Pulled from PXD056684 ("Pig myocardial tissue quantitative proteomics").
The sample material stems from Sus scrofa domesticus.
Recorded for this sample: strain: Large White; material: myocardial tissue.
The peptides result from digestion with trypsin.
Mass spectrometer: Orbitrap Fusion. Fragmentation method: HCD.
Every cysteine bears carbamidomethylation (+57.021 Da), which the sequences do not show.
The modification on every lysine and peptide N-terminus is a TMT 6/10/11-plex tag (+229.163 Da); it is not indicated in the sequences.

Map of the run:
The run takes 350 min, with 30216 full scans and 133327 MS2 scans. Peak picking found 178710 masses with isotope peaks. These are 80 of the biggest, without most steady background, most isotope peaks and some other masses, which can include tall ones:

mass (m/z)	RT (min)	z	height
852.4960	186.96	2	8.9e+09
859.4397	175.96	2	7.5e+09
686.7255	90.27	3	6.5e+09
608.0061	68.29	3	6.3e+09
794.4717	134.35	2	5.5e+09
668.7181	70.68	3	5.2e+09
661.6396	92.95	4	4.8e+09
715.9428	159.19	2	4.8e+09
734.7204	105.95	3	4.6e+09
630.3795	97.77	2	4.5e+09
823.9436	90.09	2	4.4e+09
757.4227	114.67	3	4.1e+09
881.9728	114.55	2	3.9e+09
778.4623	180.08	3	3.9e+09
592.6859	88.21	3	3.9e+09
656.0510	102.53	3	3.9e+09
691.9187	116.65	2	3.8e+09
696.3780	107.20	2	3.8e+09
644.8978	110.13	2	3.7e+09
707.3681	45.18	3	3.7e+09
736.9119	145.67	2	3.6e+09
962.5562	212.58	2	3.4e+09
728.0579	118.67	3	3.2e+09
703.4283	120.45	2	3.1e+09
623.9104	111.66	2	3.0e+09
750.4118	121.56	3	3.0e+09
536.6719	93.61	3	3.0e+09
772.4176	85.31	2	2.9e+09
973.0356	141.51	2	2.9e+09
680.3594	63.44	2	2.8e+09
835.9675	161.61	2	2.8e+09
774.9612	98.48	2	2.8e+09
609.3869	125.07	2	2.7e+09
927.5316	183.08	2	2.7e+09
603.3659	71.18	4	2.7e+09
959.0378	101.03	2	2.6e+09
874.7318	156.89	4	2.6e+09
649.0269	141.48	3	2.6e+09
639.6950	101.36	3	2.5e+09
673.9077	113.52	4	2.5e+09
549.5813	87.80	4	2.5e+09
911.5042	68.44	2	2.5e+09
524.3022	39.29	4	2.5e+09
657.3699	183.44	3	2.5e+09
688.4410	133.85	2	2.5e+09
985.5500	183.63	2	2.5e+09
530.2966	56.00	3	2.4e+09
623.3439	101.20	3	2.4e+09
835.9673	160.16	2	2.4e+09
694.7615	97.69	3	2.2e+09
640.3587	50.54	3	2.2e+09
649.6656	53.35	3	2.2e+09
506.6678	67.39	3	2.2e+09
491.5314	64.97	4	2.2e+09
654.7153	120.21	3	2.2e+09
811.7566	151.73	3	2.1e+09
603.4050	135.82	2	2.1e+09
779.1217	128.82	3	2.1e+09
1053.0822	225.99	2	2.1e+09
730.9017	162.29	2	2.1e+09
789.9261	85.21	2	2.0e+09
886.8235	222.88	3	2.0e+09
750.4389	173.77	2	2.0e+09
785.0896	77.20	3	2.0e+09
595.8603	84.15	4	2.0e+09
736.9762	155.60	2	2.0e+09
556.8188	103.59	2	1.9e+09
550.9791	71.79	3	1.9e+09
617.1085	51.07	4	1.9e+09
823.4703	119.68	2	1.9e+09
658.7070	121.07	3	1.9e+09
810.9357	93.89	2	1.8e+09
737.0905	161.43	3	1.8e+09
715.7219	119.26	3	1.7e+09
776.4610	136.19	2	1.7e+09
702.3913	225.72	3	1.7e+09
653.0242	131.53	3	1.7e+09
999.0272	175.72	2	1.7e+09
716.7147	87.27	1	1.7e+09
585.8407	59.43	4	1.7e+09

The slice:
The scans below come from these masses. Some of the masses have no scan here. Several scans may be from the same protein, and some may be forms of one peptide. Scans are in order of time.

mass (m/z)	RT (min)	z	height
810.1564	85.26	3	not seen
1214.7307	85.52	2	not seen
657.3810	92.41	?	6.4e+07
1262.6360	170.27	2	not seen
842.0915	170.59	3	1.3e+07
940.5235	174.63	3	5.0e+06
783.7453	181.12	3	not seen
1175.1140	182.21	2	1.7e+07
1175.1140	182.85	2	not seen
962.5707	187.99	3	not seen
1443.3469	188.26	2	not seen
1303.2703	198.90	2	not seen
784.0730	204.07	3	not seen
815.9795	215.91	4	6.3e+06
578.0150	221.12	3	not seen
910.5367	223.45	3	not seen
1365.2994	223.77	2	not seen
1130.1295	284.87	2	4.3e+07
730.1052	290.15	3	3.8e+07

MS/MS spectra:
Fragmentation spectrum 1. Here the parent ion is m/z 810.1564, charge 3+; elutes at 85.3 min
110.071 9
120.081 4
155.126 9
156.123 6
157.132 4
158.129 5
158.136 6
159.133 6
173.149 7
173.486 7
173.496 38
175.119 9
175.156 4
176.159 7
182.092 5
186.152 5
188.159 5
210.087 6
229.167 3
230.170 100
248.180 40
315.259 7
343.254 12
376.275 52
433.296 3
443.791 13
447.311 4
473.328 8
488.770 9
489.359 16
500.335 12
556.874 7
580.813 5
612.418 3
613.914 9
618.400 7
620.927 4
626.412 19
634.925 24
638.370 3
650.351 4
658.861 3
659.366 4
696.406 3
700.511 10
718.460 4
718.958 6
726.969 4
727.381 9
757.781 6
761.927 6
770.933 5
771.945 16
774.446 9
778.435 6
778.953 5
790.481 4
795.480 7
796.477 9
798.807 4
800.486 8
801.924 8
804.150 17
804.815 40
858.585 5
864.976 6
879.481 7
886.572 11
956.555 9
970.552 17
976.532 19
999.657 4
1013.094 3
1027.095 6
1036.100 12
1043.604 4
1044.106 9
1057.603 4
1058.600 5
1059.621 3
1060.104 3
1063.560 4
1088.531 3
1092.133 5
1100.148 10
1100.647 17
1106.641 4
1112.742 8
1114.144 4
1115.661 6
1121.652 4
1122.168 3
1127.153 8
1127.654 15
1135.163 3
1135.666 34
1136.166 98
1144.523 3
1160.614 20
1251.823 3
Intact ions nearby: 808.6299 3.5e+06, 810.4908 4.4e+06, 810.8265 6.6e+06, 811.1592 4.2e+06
Best match: LKGELLRPSPTCEIK (firm, 99%)
Source protein: Titin (A0A8D1CN76)
Labelled peaks:
y1	376.28
y2	489.36
y3	618.40
y4	778.44
y5	879.48
y6	976.53
y6^2+	488.77
y7	1063.56
y8	1160.61
y8^2+	580.81
y9^2+	658.86
y11^2+	771.95
y13^2+	864.98
y14^2+	1043.60
b1	343.25
b2	700.51
b4	886.57
b4^2+	443.79
b5	999.66
b5^2+	500.34
b6	1112.74
b6^2+	556.87
b7^2+	634.93
b9^2+	726.97
b13^2+	970.55
b14^2+	1027.10
y9-17^2+	650.35
b7-17	1251.82
b7-17^2+	626.41
b9-17^2+	718.46
a1	315.26
a4	858.59
parent-18^3+	804.15
intact tag	230.17
y9^2+ isotope	659.37
b9-17^2+ isotope	718.96
y14^2+ isotope	1044.11

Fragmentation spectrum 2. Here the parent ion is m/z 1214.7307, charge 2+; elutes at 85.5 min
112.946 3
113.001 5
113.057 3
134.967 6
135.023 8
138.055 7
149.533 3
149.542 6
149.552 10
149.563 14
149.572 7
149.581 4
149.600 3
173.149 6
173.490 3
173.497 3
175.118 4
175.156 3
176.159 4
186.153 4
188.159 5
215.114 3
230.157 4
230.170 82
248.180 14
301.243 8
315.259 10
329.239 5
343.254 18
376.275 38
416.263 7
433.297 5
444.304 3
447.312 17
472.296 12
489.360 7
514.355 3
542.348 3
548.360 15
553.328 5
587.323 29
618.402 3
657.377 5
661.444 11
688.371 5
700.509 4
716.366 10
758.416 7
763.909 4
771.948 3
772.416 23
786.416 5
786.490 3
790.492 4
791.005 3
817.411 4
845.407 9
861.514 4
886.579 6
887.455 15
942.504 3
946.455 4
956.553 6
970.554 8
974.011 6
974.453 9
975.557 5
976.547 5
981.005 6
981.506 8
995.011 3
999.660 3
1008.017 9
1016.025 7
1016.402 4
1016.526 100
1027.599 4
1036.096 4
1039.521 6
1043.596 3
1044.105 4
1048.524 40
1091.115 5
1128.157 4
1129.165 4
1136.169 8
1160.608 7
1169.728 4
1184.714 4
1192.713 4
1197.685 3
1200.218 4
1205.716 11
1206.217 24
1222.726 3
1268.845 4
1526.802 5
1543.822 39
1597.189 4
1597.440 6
The same neutral mass as scan 1, in a different charge state and at about the same time. Recurring here: that scan's b4, b5, b13^2+, y1, y2, y3, y8 and y11^2+.
Best match: LKGELLRPSPTCEIK (firm, 99%)
Source protein: Titin (A0A8D1CN76)
Labelled peaks:
y1	376.28
y2	489.36
y3	618.40
y8	1160.61
y11^2+	771.95
b1	343.25
b2	700.51
b4	886.58
b5	999.66
b7	1268.85
b13^2+	970.55
a1	315.26
parent-18^2+	1205.72
parent-17^2+	1206.22
intact tag	230.17

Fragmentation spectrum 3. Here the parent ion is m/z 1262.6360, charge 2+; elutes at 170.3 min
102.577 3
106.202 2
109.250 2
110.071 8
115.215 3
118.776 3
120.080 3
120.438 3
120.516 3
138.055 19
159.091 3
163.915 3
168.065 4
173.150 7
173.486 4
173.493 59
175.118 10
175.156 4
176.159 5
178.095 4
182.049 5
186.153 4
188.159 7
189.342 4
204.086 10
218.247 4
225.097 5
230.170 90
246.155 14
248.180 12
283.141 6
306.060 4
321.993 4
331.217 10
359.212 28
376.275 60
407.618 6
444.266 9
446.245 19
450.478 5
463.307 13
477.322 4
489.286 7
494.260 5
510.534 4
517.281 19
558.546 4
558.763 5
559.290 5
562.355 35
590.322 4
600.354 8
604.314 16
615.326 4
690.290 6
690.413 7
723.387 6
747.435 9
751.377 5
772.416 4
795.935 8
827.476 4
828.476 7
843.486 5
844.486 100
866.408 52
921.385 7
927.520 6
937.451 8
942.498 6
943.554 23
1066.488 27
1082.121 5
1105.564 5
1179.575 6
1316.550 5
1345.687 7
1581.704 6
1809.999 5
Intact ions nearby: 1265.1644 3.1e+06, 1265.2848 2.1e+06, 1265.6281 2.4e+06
Best match: ESASFDAEISEADVPGQWK (firm, 99%)
Source protein: Titin (A0A8D1CN76)
Labelled peaks:
y1	376.28
y2	562.36
y3	690.41
y4	747.44
y5	844.49
y6	943.55
y10	1345.69
b1	359.21
b2	446.25
b3	517.28
b4	604.31
b5	751.38
b6	866.41
b7	937.45
b8	1066.49
b9	1179.58
b13	1581.70
a1	331.22
a3	489.29
a5	723.39
int PGQ	283.14
imm. F	120.08
imm. W	159.09
intact tag	230.17

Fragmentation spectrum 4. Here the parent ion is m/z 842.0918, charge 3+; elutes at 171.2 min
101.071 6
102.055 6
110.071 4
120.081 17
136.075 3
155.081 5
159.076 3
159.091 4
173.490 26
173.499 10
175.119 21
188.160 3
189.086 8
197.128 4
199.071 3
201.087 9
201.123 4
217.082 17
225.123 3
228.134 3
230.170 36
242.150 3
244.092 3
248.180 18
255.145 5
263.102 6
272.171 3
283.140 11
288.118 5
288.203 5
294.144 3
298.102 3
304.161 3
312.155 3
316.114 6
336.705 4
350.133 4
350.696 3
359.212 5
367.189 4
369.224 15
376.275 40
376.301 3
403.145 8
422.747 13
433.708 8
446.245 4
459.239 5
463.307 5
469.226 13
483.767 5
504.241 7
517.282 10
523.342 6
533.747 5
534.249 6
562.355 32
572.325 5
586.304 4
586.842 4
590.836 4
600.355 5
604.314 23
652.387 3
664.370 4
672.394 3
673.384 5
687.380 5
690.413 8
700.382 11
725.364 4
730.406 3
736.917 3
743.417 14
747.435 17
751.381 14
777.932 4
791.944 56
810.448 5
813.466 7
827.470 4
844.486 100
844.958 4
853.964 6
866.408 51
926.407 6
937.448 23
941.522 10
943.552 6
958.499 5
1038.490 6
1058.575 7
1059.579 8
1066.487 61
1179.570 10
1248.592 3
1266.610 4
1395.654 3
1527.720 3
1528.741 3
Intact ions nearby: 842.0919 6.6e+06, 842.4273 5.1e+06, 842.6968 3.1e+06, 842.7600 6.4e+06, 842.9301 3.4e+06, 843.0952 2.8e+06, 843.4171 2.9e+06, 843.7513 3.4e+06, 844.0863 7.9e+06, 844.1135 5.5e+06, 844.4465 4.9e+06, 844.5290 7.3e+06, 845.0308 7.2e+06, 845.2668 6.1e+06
Same neutral mass as scan 3, at another charge. Recurring here: that scan's b8, b9, y1, y2, y3, y4, y5 and y6.
Best match: ESASFDAEISEADVPGQWK (firm, 99%)
Source protein: Titin (A0A8D1CN76)
Labelled peaks:
y1	376.28
y2	562.36
y3	690.41
y4	747.44
y5	844.49
y5^2+	422.75
y6	943.55
y7	1058.58
b1	359.21
b2	446.25
b3	517.28
b4	604.31
b5	751.38
b6	866.41
b7	937.45
b8	1066.49
b9	1179.57
b10	1266.61
b11	1395.65
y3-17	673.38
y4-17	730.41
b4-18	586.30
b10-18	1248.59
a8	1038.49
int PG	155.08
int SA	159.08
int SE-28	189.09
int VP	197.13
int SE-18	199.07
int AE	201.09
int IS	201.12
int SE	217.08
int FD	263.10
int PGQ	283.14
int SEA	288.12
int DAE-18	298.10
int DVP	312.16
int DAE	316.11
int SFD	350.13
int SEAD	403.15
imm. Q	101.07
imm. E	102.06
imm. F	120.08
imm. W	159.09
intact tag	230.17
y7 isotope	1059.58

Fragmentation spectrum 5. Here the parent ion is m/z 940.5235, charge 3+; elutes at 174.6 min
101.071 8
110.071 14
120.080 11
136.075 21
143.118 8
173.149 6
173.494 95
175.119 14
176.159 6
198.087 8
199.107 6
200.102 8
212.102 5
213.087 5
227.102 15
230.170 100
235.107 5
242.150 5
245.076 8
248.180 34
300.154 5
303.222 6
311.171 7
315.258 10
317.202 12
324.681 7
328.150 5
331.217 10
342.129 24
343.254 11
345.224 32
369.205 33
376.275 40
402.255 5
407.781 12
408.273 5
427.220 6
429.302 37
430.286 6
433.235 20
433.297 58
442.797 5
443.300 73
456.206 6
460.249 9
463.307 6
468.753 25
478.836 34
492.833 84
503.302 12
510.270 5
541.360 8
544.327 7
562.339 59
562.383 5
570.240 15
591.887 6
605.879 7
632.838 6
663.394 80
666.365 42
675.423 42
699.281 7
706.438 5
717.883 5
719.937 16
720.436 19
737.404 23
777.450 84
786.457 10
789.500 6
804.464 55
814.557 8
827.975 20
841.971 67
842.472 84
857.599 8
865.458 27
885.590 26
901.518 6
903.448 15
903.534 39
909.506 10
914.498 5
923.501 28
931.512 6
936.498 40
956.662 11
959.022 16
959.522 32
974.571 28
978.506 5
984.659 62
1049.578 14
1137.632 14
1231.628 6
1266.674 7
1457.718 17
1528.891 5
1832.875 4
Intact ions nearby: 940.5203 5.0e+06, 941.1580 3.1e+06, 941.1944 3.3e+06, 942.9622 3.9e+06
Best match: IKNAVPEDIDEYAVEIEGK (firm, 99%)
Source protein: Titin (A0A8D1CN76)
Labelled peaks:
y1	376.28
y2	433.30
y3	562.34
y4	675.42
y5	804.46
y6	903.53
y7	974.57
y8	1137.63
y9	1266.67
b1	343.25
b3	814.56
b3^2+	407.78
b4	885.59
b4^2+	443.30
b5	984.66
b5^2+	492.83
b6^2+	541.36
b7^2+	605.88
b8^2+	663.39
b9^2+	719.94
b10^2+	777.45
b11^2+	841.97
b12^2+	923.50
b13^2+	959.02
y3-18	544.33
y5-18	786.46
b12-18^2+	914.50
a1	315.26
a4	857.60
a5	956.66
int PE-28	199.11
int PE	227.10
int YA	235.11
int ED	245.08
int AVE	300.15
int PED	342.13
int PEDID	570.24
int PEDIDE	699.28
imm. Y	136.08
intact tag	230.17
b9^2+ isotope	720.44
b11^2+ isotope	842.47
b13^2+ isotope	959.52

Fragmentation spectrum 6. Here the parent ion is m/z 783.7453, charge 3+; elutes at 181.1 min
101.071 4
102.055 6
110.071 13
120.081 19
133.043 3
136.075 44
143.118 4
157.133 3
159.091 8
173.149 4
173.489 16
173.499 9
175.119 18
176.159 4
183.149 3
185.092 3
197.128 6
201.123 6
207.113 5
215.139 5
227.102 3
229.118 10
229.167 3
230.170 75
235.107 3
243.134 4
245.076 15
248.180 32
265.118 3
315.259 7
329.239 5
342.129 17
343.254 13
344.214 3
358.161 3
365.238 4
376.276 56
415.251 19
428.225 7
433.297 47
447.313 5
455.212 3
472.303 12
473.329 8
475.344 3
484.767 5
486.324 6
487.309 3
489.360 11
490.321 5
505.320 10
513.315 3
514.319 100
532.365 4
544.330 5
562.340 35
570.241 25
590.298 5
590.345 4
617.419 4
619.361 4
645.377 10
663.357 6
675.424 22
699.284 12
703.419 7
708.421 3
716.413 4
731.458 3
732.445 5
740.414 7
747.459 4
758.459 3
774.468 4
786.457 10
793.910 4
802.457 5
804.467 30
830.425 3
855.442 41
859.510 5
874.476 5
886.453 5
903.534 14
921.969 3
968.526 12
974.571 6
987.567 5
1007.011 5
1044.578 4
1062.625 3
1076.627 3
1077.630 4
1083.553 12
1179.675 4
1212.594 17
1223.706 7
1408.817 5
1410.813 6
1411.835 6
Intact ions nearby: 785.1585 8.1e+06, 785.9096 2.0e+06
Relative to scan 5, this peptide measures about 470.33 Da lighter. Recurring here: scan 5's y1, y2, y3, y4, y5, y6 and y7. Moved by the same mass: that scan's b3 to 344.21 (b1 here), b4 to 415.25 (b2 here), b5 to 514.32 (b3 here).
Best match: NAVPEDIDEYAVEIEGK (firm, 99%)
Source protein: Titin (A0A8D1CN76)
Labelled peaks:
y1	376.28
y2	433.30
y3	562.34
y4	675.42
y5	804.47
y6	903.53
y7	974.57
b1	344.21
b2	415.25
b3	514.32
b5	740.41
b6	855.44
b7	968.53
b8	1083.55
b9	1212.59
y3-18	544.33
y5-18	786.46
a3	486.32
int VP	197.13
int DI-28	201.12
int YA-28	207.11
int EI-28	215.14
int PE	227.10
int DI	229.12
int YA	235.11
int EI	243.13
int ED	245.08
int PED	342.13
int EDI	358.16
int PEDI	455.21
int PEDID	570.24
int PEDIDE	699.28
imm. E	102.06
imm. Y	136.08
intact tag	230.17

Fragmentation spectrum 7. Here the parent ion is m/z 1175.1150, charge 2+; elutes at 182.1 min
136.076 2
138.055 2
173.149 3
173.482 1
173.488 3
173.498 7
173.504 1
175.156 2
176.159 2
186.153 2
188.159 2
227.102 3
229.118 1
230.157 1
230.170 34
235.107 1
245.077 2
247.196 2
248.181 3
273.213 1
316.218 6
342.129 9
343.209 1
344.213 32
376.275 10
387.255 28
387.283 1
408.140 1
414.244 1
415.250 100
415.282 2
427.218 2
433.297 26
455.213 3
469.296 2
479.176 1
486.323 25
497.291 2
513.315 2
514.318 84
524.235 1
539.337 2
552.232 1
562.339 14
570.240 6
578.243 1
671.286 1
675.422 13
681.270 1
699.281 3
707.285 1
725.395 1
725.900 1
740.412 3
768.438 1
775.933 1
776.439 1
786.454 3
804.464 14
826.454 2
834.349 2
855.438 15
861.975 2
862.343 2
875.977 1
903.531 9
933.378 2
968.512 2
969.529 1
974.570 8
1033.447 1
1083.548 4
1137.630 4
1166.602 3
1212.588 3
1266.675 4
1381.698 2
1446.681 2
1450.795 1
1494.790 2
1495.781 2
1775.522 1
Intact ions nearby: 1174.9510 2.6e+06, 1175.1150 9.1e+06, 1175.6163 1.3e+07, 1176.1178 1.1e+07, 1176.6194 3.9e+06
Same neutral mass as scan 6, in a different charge state. Recurring here: scan 6's b9, y1, y2, y3, y4, y5, y6 and y7.
Best match: NAVPEDIDEYAVEIEGK (firm, 99%)
Source protein: Titin (A0A8D1CN76)
Labelled peaks:
y1	376.28
y2	433.30
y3	562.34
y4	675.42
y5	804.46
y6	903.53
y7	974.57
y8	1137.63
y9	1266.68
y10	1381.70
y11	1494.79
b1	344.21
b2	415.25
b3	514.32
b5	740.41
b6	855.44
b8	1083.55
b9	1212.59
b11	1446.68
y2-18	415.28
y5-18	786.45
b3-17	497.29
a1	316.22
a2	387.26
a3	486.32
parent-17^2+	1166.60
int PE	227.10
int DI	229.12
int YA	235.11
int ED	245.08
int PED	342.13
int DEY	408.14
int PEDI	455.21
int DEYA	479.18
int PEDID	570.24
int PEDIDE	699.28
imm. Y	136.08
intact tag	230.17
y11 isotope	1495.78

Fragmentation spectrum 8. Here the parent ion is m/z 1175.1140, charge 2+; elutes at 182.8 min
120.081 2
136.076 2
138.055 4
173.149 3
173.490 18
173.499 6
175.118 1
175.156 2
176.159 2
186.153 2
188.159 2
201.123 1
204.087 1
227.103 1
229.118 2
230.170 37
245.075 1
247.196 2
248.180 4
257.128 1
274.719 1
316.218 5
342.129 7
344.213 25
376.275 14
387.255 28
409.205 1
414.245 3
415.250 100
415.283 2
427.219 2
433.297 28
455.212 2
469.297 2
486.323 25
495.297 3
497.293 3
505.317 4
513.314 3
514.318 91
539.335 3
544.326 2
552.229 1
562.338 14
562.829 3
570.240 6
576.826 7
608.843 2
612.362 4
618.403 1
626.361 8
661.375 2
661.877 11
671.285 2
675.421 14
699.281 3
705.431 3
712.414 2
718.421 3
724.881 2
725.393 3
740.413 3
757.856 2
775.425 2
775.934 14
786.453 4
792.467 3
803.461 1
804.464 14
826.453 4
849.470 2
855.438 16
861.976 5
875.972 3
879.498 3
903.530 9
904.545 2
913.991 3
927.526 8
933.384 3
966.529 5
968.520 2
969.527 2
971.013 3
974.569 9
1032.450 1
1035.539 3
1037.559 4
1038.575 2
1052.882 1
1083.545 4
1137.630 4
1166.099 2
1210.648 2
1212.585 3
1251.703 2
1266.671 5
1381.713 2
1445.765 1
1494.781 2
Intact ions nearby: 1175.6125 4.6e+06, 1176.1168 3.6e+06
Same neutral mass as scan 6, in a different charge state, but 2 min later. Shared peaks include that scan's b9, y1, y2, y3, y4, y5, y6 and y7.
Best match: NAVPEDIDEYAVEIEGK (firm, 99%)
Source protein: Titin (A0A8D1CN76)
Labelled peaks:
y1	376.28
y2	433.30
y3	562.34
y4	675.42
y5	804.46
y6	903.53
y7	974.57
y8	1137.63
y9	1266.67
y10	1381.71
y11	1494.78
b1	344.21
b2	415.25
b3	514.32
b5	740.41
b6	855.44
b7	968.52
b8	1083.55
b9	1212.59
y2-18	415.28
y3-18	544.33
y5-18	786.45
b3-17	497.29
a1	316.22
a2	387.26
a3	486.32
a5	712.41
parent-18^2+	1166.10
int DI-28	201.12
int PE	227.10
int DI	229.12
int ED	245.08
int PED	342.13
int PEDI	455.21
int PEDID	570.24
int PEDIDE	699.28
imm. Y	136.08
intact tag	230.17
b7 isotope	969.53

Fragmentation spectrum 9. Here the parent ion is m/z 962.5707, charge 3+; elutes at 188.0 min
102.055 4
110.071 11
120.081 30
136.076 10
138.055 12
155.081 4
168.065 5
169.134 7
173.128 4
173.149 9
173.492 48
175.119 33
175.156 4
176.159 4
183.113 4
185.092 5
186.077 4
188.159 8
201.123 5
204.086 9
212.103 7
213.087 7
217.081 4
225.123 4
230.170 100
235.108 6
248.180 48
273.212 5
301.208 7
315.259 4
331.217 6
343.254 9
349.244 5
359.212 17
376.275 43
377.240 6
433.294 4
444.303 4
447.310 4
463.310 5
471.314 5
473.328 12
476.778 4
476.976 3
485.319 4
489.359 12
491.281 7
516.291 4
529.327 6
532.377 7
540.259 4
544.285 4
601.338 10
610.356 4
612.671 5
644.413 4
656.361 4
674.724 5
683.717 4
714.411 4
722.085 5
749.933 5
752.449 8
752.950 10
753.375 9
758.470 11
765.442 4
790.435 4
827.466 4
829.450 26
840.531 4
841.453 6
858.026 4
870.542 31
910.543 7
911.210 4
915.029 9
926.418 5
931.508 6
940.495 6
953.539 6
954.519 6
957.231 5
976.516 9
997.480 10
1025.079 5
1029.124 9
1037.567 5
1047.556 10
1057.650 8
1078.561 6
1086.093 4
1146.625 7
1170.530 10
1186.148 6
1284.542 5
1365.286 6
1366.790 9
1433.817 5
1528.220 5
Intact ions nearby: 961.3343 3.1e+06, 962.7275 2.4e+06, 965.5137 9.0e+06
Best match: EIELDFAVPLKDVTVPEKR (firm, 99%)
Source protein: Titin (A0A8D1CN76)
Labelled peaks:
y1	175.12
y2	532.38
y3^2+	331.22
y4	758.47
y7	1057.65
y7^2+	529.33
y11^2+	870.54
y14^2+	1029.12
b1	359.21
b3	601.34
b5	829.45
b6	976.52
b7	1047.56
b8	1146.63
b12^2+	915.03
a2	444.30
imm. E	102.06
imm. F	120.08
intact tag	230.17

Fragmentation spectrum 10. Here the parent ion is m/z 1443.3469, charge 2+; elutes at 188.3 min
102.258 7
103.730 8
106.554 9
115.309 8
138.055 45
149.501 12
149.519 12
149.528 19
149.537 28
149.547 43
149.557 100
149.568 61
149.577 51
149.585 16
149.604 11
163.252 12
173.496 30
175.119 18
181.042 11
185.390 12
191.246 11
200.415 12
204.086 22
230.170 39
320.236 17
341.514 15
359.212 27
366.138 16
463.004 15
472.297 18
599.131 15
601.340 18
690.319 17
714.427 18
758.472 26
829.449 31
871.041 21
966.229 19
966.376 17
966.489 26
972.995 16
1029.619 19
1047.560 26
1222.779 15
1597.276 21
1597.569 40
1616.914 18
Same neutral mass as scan 9, in a different charge state and at about the same time. The peaks in common include scan 9's b1, b3, b5, b7, y1 and y4.
Best match: EIELDFAVPLKDVTVPEKR (good, 90%)
Source protein: Titin (A0A8D1CN76)
Labelled peaks:
y1	175.12
y4	758.47
b1	359.21
b2	472.30
b3	601.34
b4	714.43
b5	829.45
b7	1047.56
intact tag	230.17

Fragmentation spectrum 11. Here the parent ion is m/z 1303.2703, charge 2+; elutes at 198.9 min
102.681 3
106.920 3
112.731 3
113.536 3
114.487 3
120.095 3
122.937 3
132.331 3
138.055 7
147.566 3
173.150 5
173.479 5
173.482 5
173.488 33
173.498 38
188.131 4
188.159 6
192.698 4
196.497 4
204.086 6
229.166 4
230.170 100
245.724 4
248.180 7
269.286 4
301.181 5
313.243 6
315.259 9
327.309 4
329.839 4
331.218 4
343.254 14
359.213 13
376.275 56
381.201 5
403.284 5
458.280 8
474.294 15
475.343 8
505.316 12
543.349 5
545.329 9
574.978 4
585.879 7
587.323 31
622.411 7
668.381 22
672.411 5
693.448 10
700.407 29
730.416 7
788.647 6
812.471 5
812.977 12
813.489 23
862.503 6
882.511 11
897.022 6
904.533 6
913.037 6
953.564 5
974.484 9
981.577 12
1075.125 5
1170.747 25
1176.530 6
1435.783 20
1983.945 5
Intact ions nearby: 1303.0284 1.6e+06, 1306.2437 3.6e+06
Best match: EVELLKPIEDVTIYEK (firm, 99%)
Source protein: Titin (A0A8D1CN76)
Labelled peaks:
y1	376.28
y2	505.32
y3	668.38
y5	882.51
y6	981.58
y10	1435.78
y11^2+	897.02
y12^2+	953.56
b1	359.21
b2	458.28
b3	587.32
b4	700.41
b5	813.49
b6	1170.75
b10^2+	812.98
b12^2+	913.04
b12-17^2+	904.53
a1	331.22
a4	672.41
intact tag	230.17

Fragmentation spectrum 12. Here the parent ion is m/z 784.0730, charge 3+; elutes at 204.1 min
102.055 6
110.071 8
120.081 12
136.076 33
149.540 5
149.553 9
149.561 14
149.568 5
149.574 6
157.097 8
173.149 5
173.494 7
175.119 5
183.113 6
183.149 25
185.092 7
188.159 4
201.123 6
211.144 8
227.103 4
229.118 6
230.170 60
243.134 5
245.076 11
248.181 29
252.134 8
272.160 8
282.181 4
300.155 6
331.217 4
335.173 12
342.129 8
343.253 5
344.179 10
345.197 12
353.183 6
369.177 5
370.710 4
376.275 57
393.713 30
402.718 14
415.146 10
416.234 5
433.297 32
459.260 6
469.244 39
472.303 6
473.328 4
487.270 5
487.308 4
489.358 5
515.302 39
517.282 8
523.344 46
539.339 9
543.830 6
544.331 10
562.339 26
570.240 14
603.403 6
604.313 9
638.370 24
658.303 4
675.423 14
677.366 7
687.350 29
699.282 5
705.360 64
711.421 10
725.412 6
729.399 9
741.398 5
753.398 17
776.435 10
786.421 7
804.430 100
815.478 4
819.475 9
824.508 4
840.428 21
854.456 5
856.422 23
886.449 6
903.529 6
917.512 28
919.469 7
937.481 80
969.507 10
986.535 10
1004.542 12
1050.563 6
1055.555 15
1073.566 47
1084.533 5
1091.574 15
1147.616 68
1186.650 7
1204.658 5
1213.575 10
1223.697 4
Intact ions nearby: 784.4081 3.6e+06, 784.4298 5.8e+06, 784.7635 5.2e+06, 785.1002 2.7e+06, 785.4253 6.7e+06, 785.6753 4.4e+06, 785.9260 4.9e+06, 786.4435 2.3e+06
Compared with scan 7, this peptide measures about 0.98 Da heavier. The peaks in common include scan 7's y1, y2, y3, y4 and y6. Shifted by that mass: scan 7's b1 to 345.20, b2 to 416.23, b3 to 515.30, b5 to 741.40, b6 to 856.42.
Best match: N[+0.9840]AVPEDIDEYAVEIEGK (firm, 99%)
Source protein: Titin (A0A8D1CN76)
Labelled peaks:
y1	376.28
y2	433.30
y3	562.34
y4	675.42
y6	903.53
b1	345.20
b2	416.23
b3	515.30
b5	741.40
b6	856.42
b7	969.51
b8	1084.53
b9	1213.58
y3-18	544.33
a3	487.31
imm. E	102.06
imm. Y	136.08
intact tag	230.17

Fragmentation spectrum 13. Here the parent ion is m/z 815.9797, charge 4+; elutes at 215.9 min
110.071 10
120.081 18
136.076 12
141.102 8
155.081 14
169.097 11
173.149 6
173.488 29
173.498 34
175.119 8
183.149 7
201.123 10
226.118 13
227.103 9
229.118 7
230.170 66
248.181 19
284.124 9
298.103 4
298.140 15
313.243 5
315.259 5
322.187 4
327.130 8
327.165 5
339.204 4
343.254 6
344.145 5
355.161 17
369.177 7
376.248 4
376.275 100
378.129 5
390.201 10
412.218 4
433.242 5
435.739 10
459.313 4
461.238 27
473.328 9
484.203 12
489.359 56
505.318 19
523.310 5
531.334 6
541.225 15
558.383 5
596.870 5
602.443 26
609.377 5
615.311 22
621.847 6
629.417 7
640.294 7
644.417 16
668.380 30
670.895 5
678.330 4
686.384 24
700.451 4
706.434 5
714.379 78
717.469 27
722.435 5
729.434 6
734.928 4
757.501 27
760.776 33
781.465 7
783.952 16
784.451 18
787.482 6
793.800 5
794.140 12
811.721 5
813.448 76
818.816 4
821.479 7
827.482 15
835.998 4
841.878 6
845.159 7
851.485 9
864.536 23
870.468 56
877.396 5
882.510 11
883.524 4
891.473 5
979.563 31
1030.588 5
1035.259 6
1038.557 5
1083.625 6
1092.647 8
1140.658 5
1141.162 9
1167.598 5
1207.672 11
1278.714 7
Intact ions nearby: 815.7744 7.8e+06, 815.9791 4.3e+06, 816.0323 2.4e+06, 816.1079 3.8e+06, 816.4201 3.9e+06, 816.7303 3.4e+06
Relative to scan 11, this peptide measures about 655.36 Da heavier. Shared peaks include that scan's y1, y2, y3 and y5. Moved by the same mass, divided by the ion's charge: scan 11's b10^2+ to 1140.66 (b16^2+ here).
Best match: LTLGDREVELLKPIEDVTIYEK (firm, 99%)
Source protein: Titin (A0A8D1CN76)
Labelled peaks:
y1	376.28
y2	505.32
y3	668.38
y4	781.47
y5	882.51
b1	343.25
b5	729.43
b9^2+	621.85
b11^2+	734.93
b12^3+	609.38
b15^3+	722.44
b16^2+	1140.66
b16^3+	760.78
b17^3+	793.80
b18^3+	827.48
y5-17^2+	433.24
a1	315.26
parent-17^4+	811.72
int EDV	344.15
imm. Y	136.08
intact tag	230.17
b17^3+ isotope	794.14
b16^2+ isotope	1141.16

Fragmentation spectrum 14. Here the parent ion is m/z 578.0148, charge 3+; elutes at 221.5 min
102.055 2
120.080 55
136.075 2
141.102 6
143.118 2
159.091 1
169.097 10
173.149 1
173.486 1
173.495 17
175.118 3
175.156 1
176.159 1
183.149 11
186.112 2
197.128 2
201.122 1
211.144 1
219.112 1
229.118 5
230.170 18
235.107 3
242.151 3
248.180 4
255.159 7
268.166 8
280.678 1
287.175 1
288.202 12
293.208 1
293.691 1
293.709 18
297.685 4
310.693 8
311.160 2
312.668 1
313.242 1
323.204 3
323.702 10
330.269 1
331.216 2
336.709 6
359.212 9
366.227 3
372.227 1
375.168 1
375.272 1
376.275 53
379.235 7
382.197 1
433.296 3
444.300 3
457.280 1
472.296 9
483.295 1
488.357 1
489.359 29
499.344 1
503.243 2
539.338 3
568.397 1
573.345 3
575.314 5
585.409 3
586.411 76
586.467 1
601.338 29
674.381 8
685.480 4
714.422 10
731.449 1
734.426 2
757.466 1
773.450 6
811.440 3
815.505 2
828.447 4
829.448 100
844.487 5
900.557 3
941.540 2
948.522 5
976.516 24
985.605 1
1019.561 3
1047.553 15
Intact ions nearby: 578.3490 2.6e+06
Compared with scan 10, the neutral mass is about 1153.66 Da lighter. Recurring here: that scan's b1, b2, b3, b4, b5 and b7.
Best match: EIELDFAVPLK (firm, 99%)
Source protein: Titin (A0A8D1CN76)
Labelled peaks:
y1	376.28
y2	489.36
y3	586.41
y3^2+	293.71
y4	685.48
b1	359.21
b2	472.30
b3	601.34
b4	714.42
b5	829.45
b6	976.52
b7	1047.55
y3-18	568.40
b5-18	811.44
a1	331.22
a2	444.30
a3	573.35
a6	948.52
a7	1019.56
int PL-28	183.15
int VP	197.13
int LD-28	201.12
int PL	211.14
int FA	219.11
int LD	229.12
int AVP	268.17
imm. E	102.06
imm. F	120.08
intact tag	230.17

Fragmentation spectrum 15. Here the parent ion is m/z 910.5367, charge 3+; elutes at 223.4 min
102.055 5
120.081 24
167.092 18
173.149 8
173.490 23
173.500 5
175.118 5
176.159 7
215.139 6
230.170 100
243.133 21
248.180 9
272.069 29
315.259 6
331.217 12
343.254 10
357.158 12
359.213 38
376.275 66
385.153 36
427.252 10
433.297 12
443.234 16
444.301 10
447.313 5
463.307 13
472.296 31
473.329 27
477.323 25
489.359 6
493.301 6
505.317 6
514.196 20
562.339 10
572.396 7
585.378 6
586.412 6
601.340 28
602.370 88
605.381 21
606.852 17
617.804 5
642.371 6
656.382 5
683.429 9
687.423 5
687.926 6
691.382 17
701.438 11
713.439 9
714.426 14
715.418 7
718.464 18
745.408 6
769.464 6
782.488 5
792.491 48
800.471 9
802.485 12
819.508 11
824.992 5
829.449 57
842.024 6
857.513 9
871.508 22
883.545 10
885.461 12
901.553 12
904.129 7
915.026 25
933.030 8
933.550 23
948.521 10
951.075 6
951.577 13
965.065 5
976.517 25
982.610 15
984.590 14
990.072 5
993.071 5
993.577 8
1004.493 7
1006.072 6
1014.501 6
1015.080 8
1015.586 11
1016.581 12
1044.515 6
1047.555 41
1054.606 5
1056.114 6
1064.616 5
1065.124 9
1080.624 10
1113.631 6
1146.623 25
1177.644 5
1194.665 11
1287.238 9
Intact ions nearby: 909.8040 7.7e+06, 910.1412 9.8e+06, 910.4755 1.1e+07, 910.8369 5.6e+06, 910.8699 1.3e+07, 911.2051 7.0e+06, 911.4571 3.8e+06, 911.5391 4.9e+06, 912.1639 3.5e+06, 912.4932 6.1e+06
Compared with scan 10, the neutral mass is about 156.09 Da lighter. The peaks in common include that scan's b1, b2, b3, b4, b5 and b7. Moved by the same mass: scan 10's y4 to 602.37 (y3 here).
Best match: EIELDFAVPLKDVTVPEK (firm, 99%)
Source protein: Titin (A0A8D1CN76)
Labelled peaks:
y1	376.28
y2	505.32
y3	602.37
y4	701.44
y5	802.49
y6	901.55
y7	1016.58
y8^2+	687.42
y10^2+	792.49
y11^2+	842.02
y13^2+	951.08
y15^2+	1065.12
b1	359.21
b2	472.30
b3	601.34
b4	714.43
b5	829.45
b6	976.52
b7	1047.56
b8	1146.62
b11^2+	857.51
b12^2+	915.03
b14^2+	1015.08
b15^2+	1064.62
y4-18	683.43
y6-18	883.55
b14-18^2+	1006.07
b15-17^2+	1056.11
a1	331.22
a2	444.30
a6	948.52
int IE-28	215.14
int IE	243.13
imm. E	102.06
imm. F	120.08
intact tag	230.17
y8^2+ isotope	687.93
y13^2+ isotope	951.58
b14^2+ isotope	1015.59

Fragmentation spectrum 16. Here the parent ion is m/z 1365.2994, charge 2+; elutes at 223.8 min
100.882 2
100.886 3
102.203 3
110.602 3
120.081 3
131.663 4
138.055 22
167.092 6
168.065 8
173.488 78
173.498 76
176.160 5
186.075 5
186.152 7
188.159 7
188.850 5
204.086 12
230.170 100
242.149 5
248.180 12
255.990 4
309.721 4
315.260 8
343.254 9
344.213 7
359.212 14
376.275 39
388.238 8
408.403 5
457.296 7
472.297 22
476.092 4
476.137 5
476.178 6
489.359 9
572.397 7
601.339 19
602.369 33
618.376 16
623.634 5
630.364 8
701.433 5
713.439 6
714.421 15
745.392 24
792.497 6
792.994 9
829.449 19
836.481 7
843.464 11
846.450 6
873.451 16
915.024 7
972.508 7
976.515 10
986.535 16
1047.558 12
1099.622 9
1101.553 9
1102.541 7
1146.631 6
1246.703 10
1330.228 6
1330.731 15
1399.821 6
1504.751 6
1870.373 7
Same neutral mass as scan 15, at another charge and at about the same time. Shared peaks include that scan's b6, b7, b8, b12^2+, y1, y3, y4 and y10^2+.
Best match: EIELDFAVPLKDVTVPEK (firm, 99%)
Source protein: Titin (A0A8D1CN76)
Labelled peaks:
y1	376.28
y3	602.37
y4	701.43
y10^2+	792.50
b1	359.21
b2	472.30
b3	601.34
b4	714.42
b5	829.45
b6	976.52
b7	1047.56
b8	1146.63
b12^2+	915.02
imm. F	120.08
intact tag	230.17
y10^2+ isotope	792.99

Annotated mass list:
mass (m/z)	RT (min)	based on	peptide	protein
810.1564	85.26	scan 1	LKGELLRPSPTCEIK	Titin (A0A8D1CN76)
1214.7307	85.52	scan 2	LKGELLRPSPTCEIK	Titin (A0A8D1CN76)
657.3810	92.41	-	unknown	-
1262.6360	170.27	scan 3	ESASFDAEISEADVPGQWK	Titin (A0A8D1CN76)
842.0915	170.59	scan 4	ESASFDAEISEADVPGQWK	Titin (A0A8D1CN76)
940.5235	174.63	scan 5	IKNAVPEDIDEYAVEIEGK	Titin (A0A8D1CN76)
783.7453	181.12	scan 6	NAVPEDIDEYAVEIEGK	Titin (A0A8D1CN76)
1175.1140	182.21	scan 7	NAVPEDIDEYAVEIEGK	Titin (A0A8D1CN76)
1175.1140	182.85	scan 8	NAVPEDIDEYAVEIEGK	Titin (A0A8D1CN76)
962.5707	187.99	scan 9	EIELDFAVPLKDVTVPEKR	Titin (A0A8D1CN76)
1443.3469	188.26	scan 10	EIELDFAVPLKDVTVPEKR	Titin (A0A8D1CN76)
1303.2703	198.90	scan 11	EVELLKPIEDVTIYEK	Titin (A0A8D1CN76)
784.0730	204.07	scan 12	N[+0.9840]AVPEDIDEYAVEIEGK	Titin (A0A8D1CN76)
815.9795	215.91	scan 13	LTLGDREVELLKPIEDVTIYEK	Titin (A0A8D1CN76)
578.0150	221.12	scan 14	EIELDFAVPLK	Titin (A0A8D1CN76)
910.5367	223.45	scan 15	EIELDFAVPLKDVTVPEK	Titin (A0A8D1CN76)
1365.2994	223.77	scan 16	EIELDFAVPLKDVTVPEK	Titin (A0A8D1CN76)
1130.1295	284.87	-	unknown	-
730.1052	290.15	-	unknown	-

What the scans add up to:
- Scans 1, 2, 3, 4, 5, 6, 7, 8, 9, 10, 11, 12, 13, 14, 15 and 16: 9 peptides of Titin (A0A8D1CN76). These scans cover residues 4963-4981, 4987-5042 and 5080-5098 of its 27023 residues.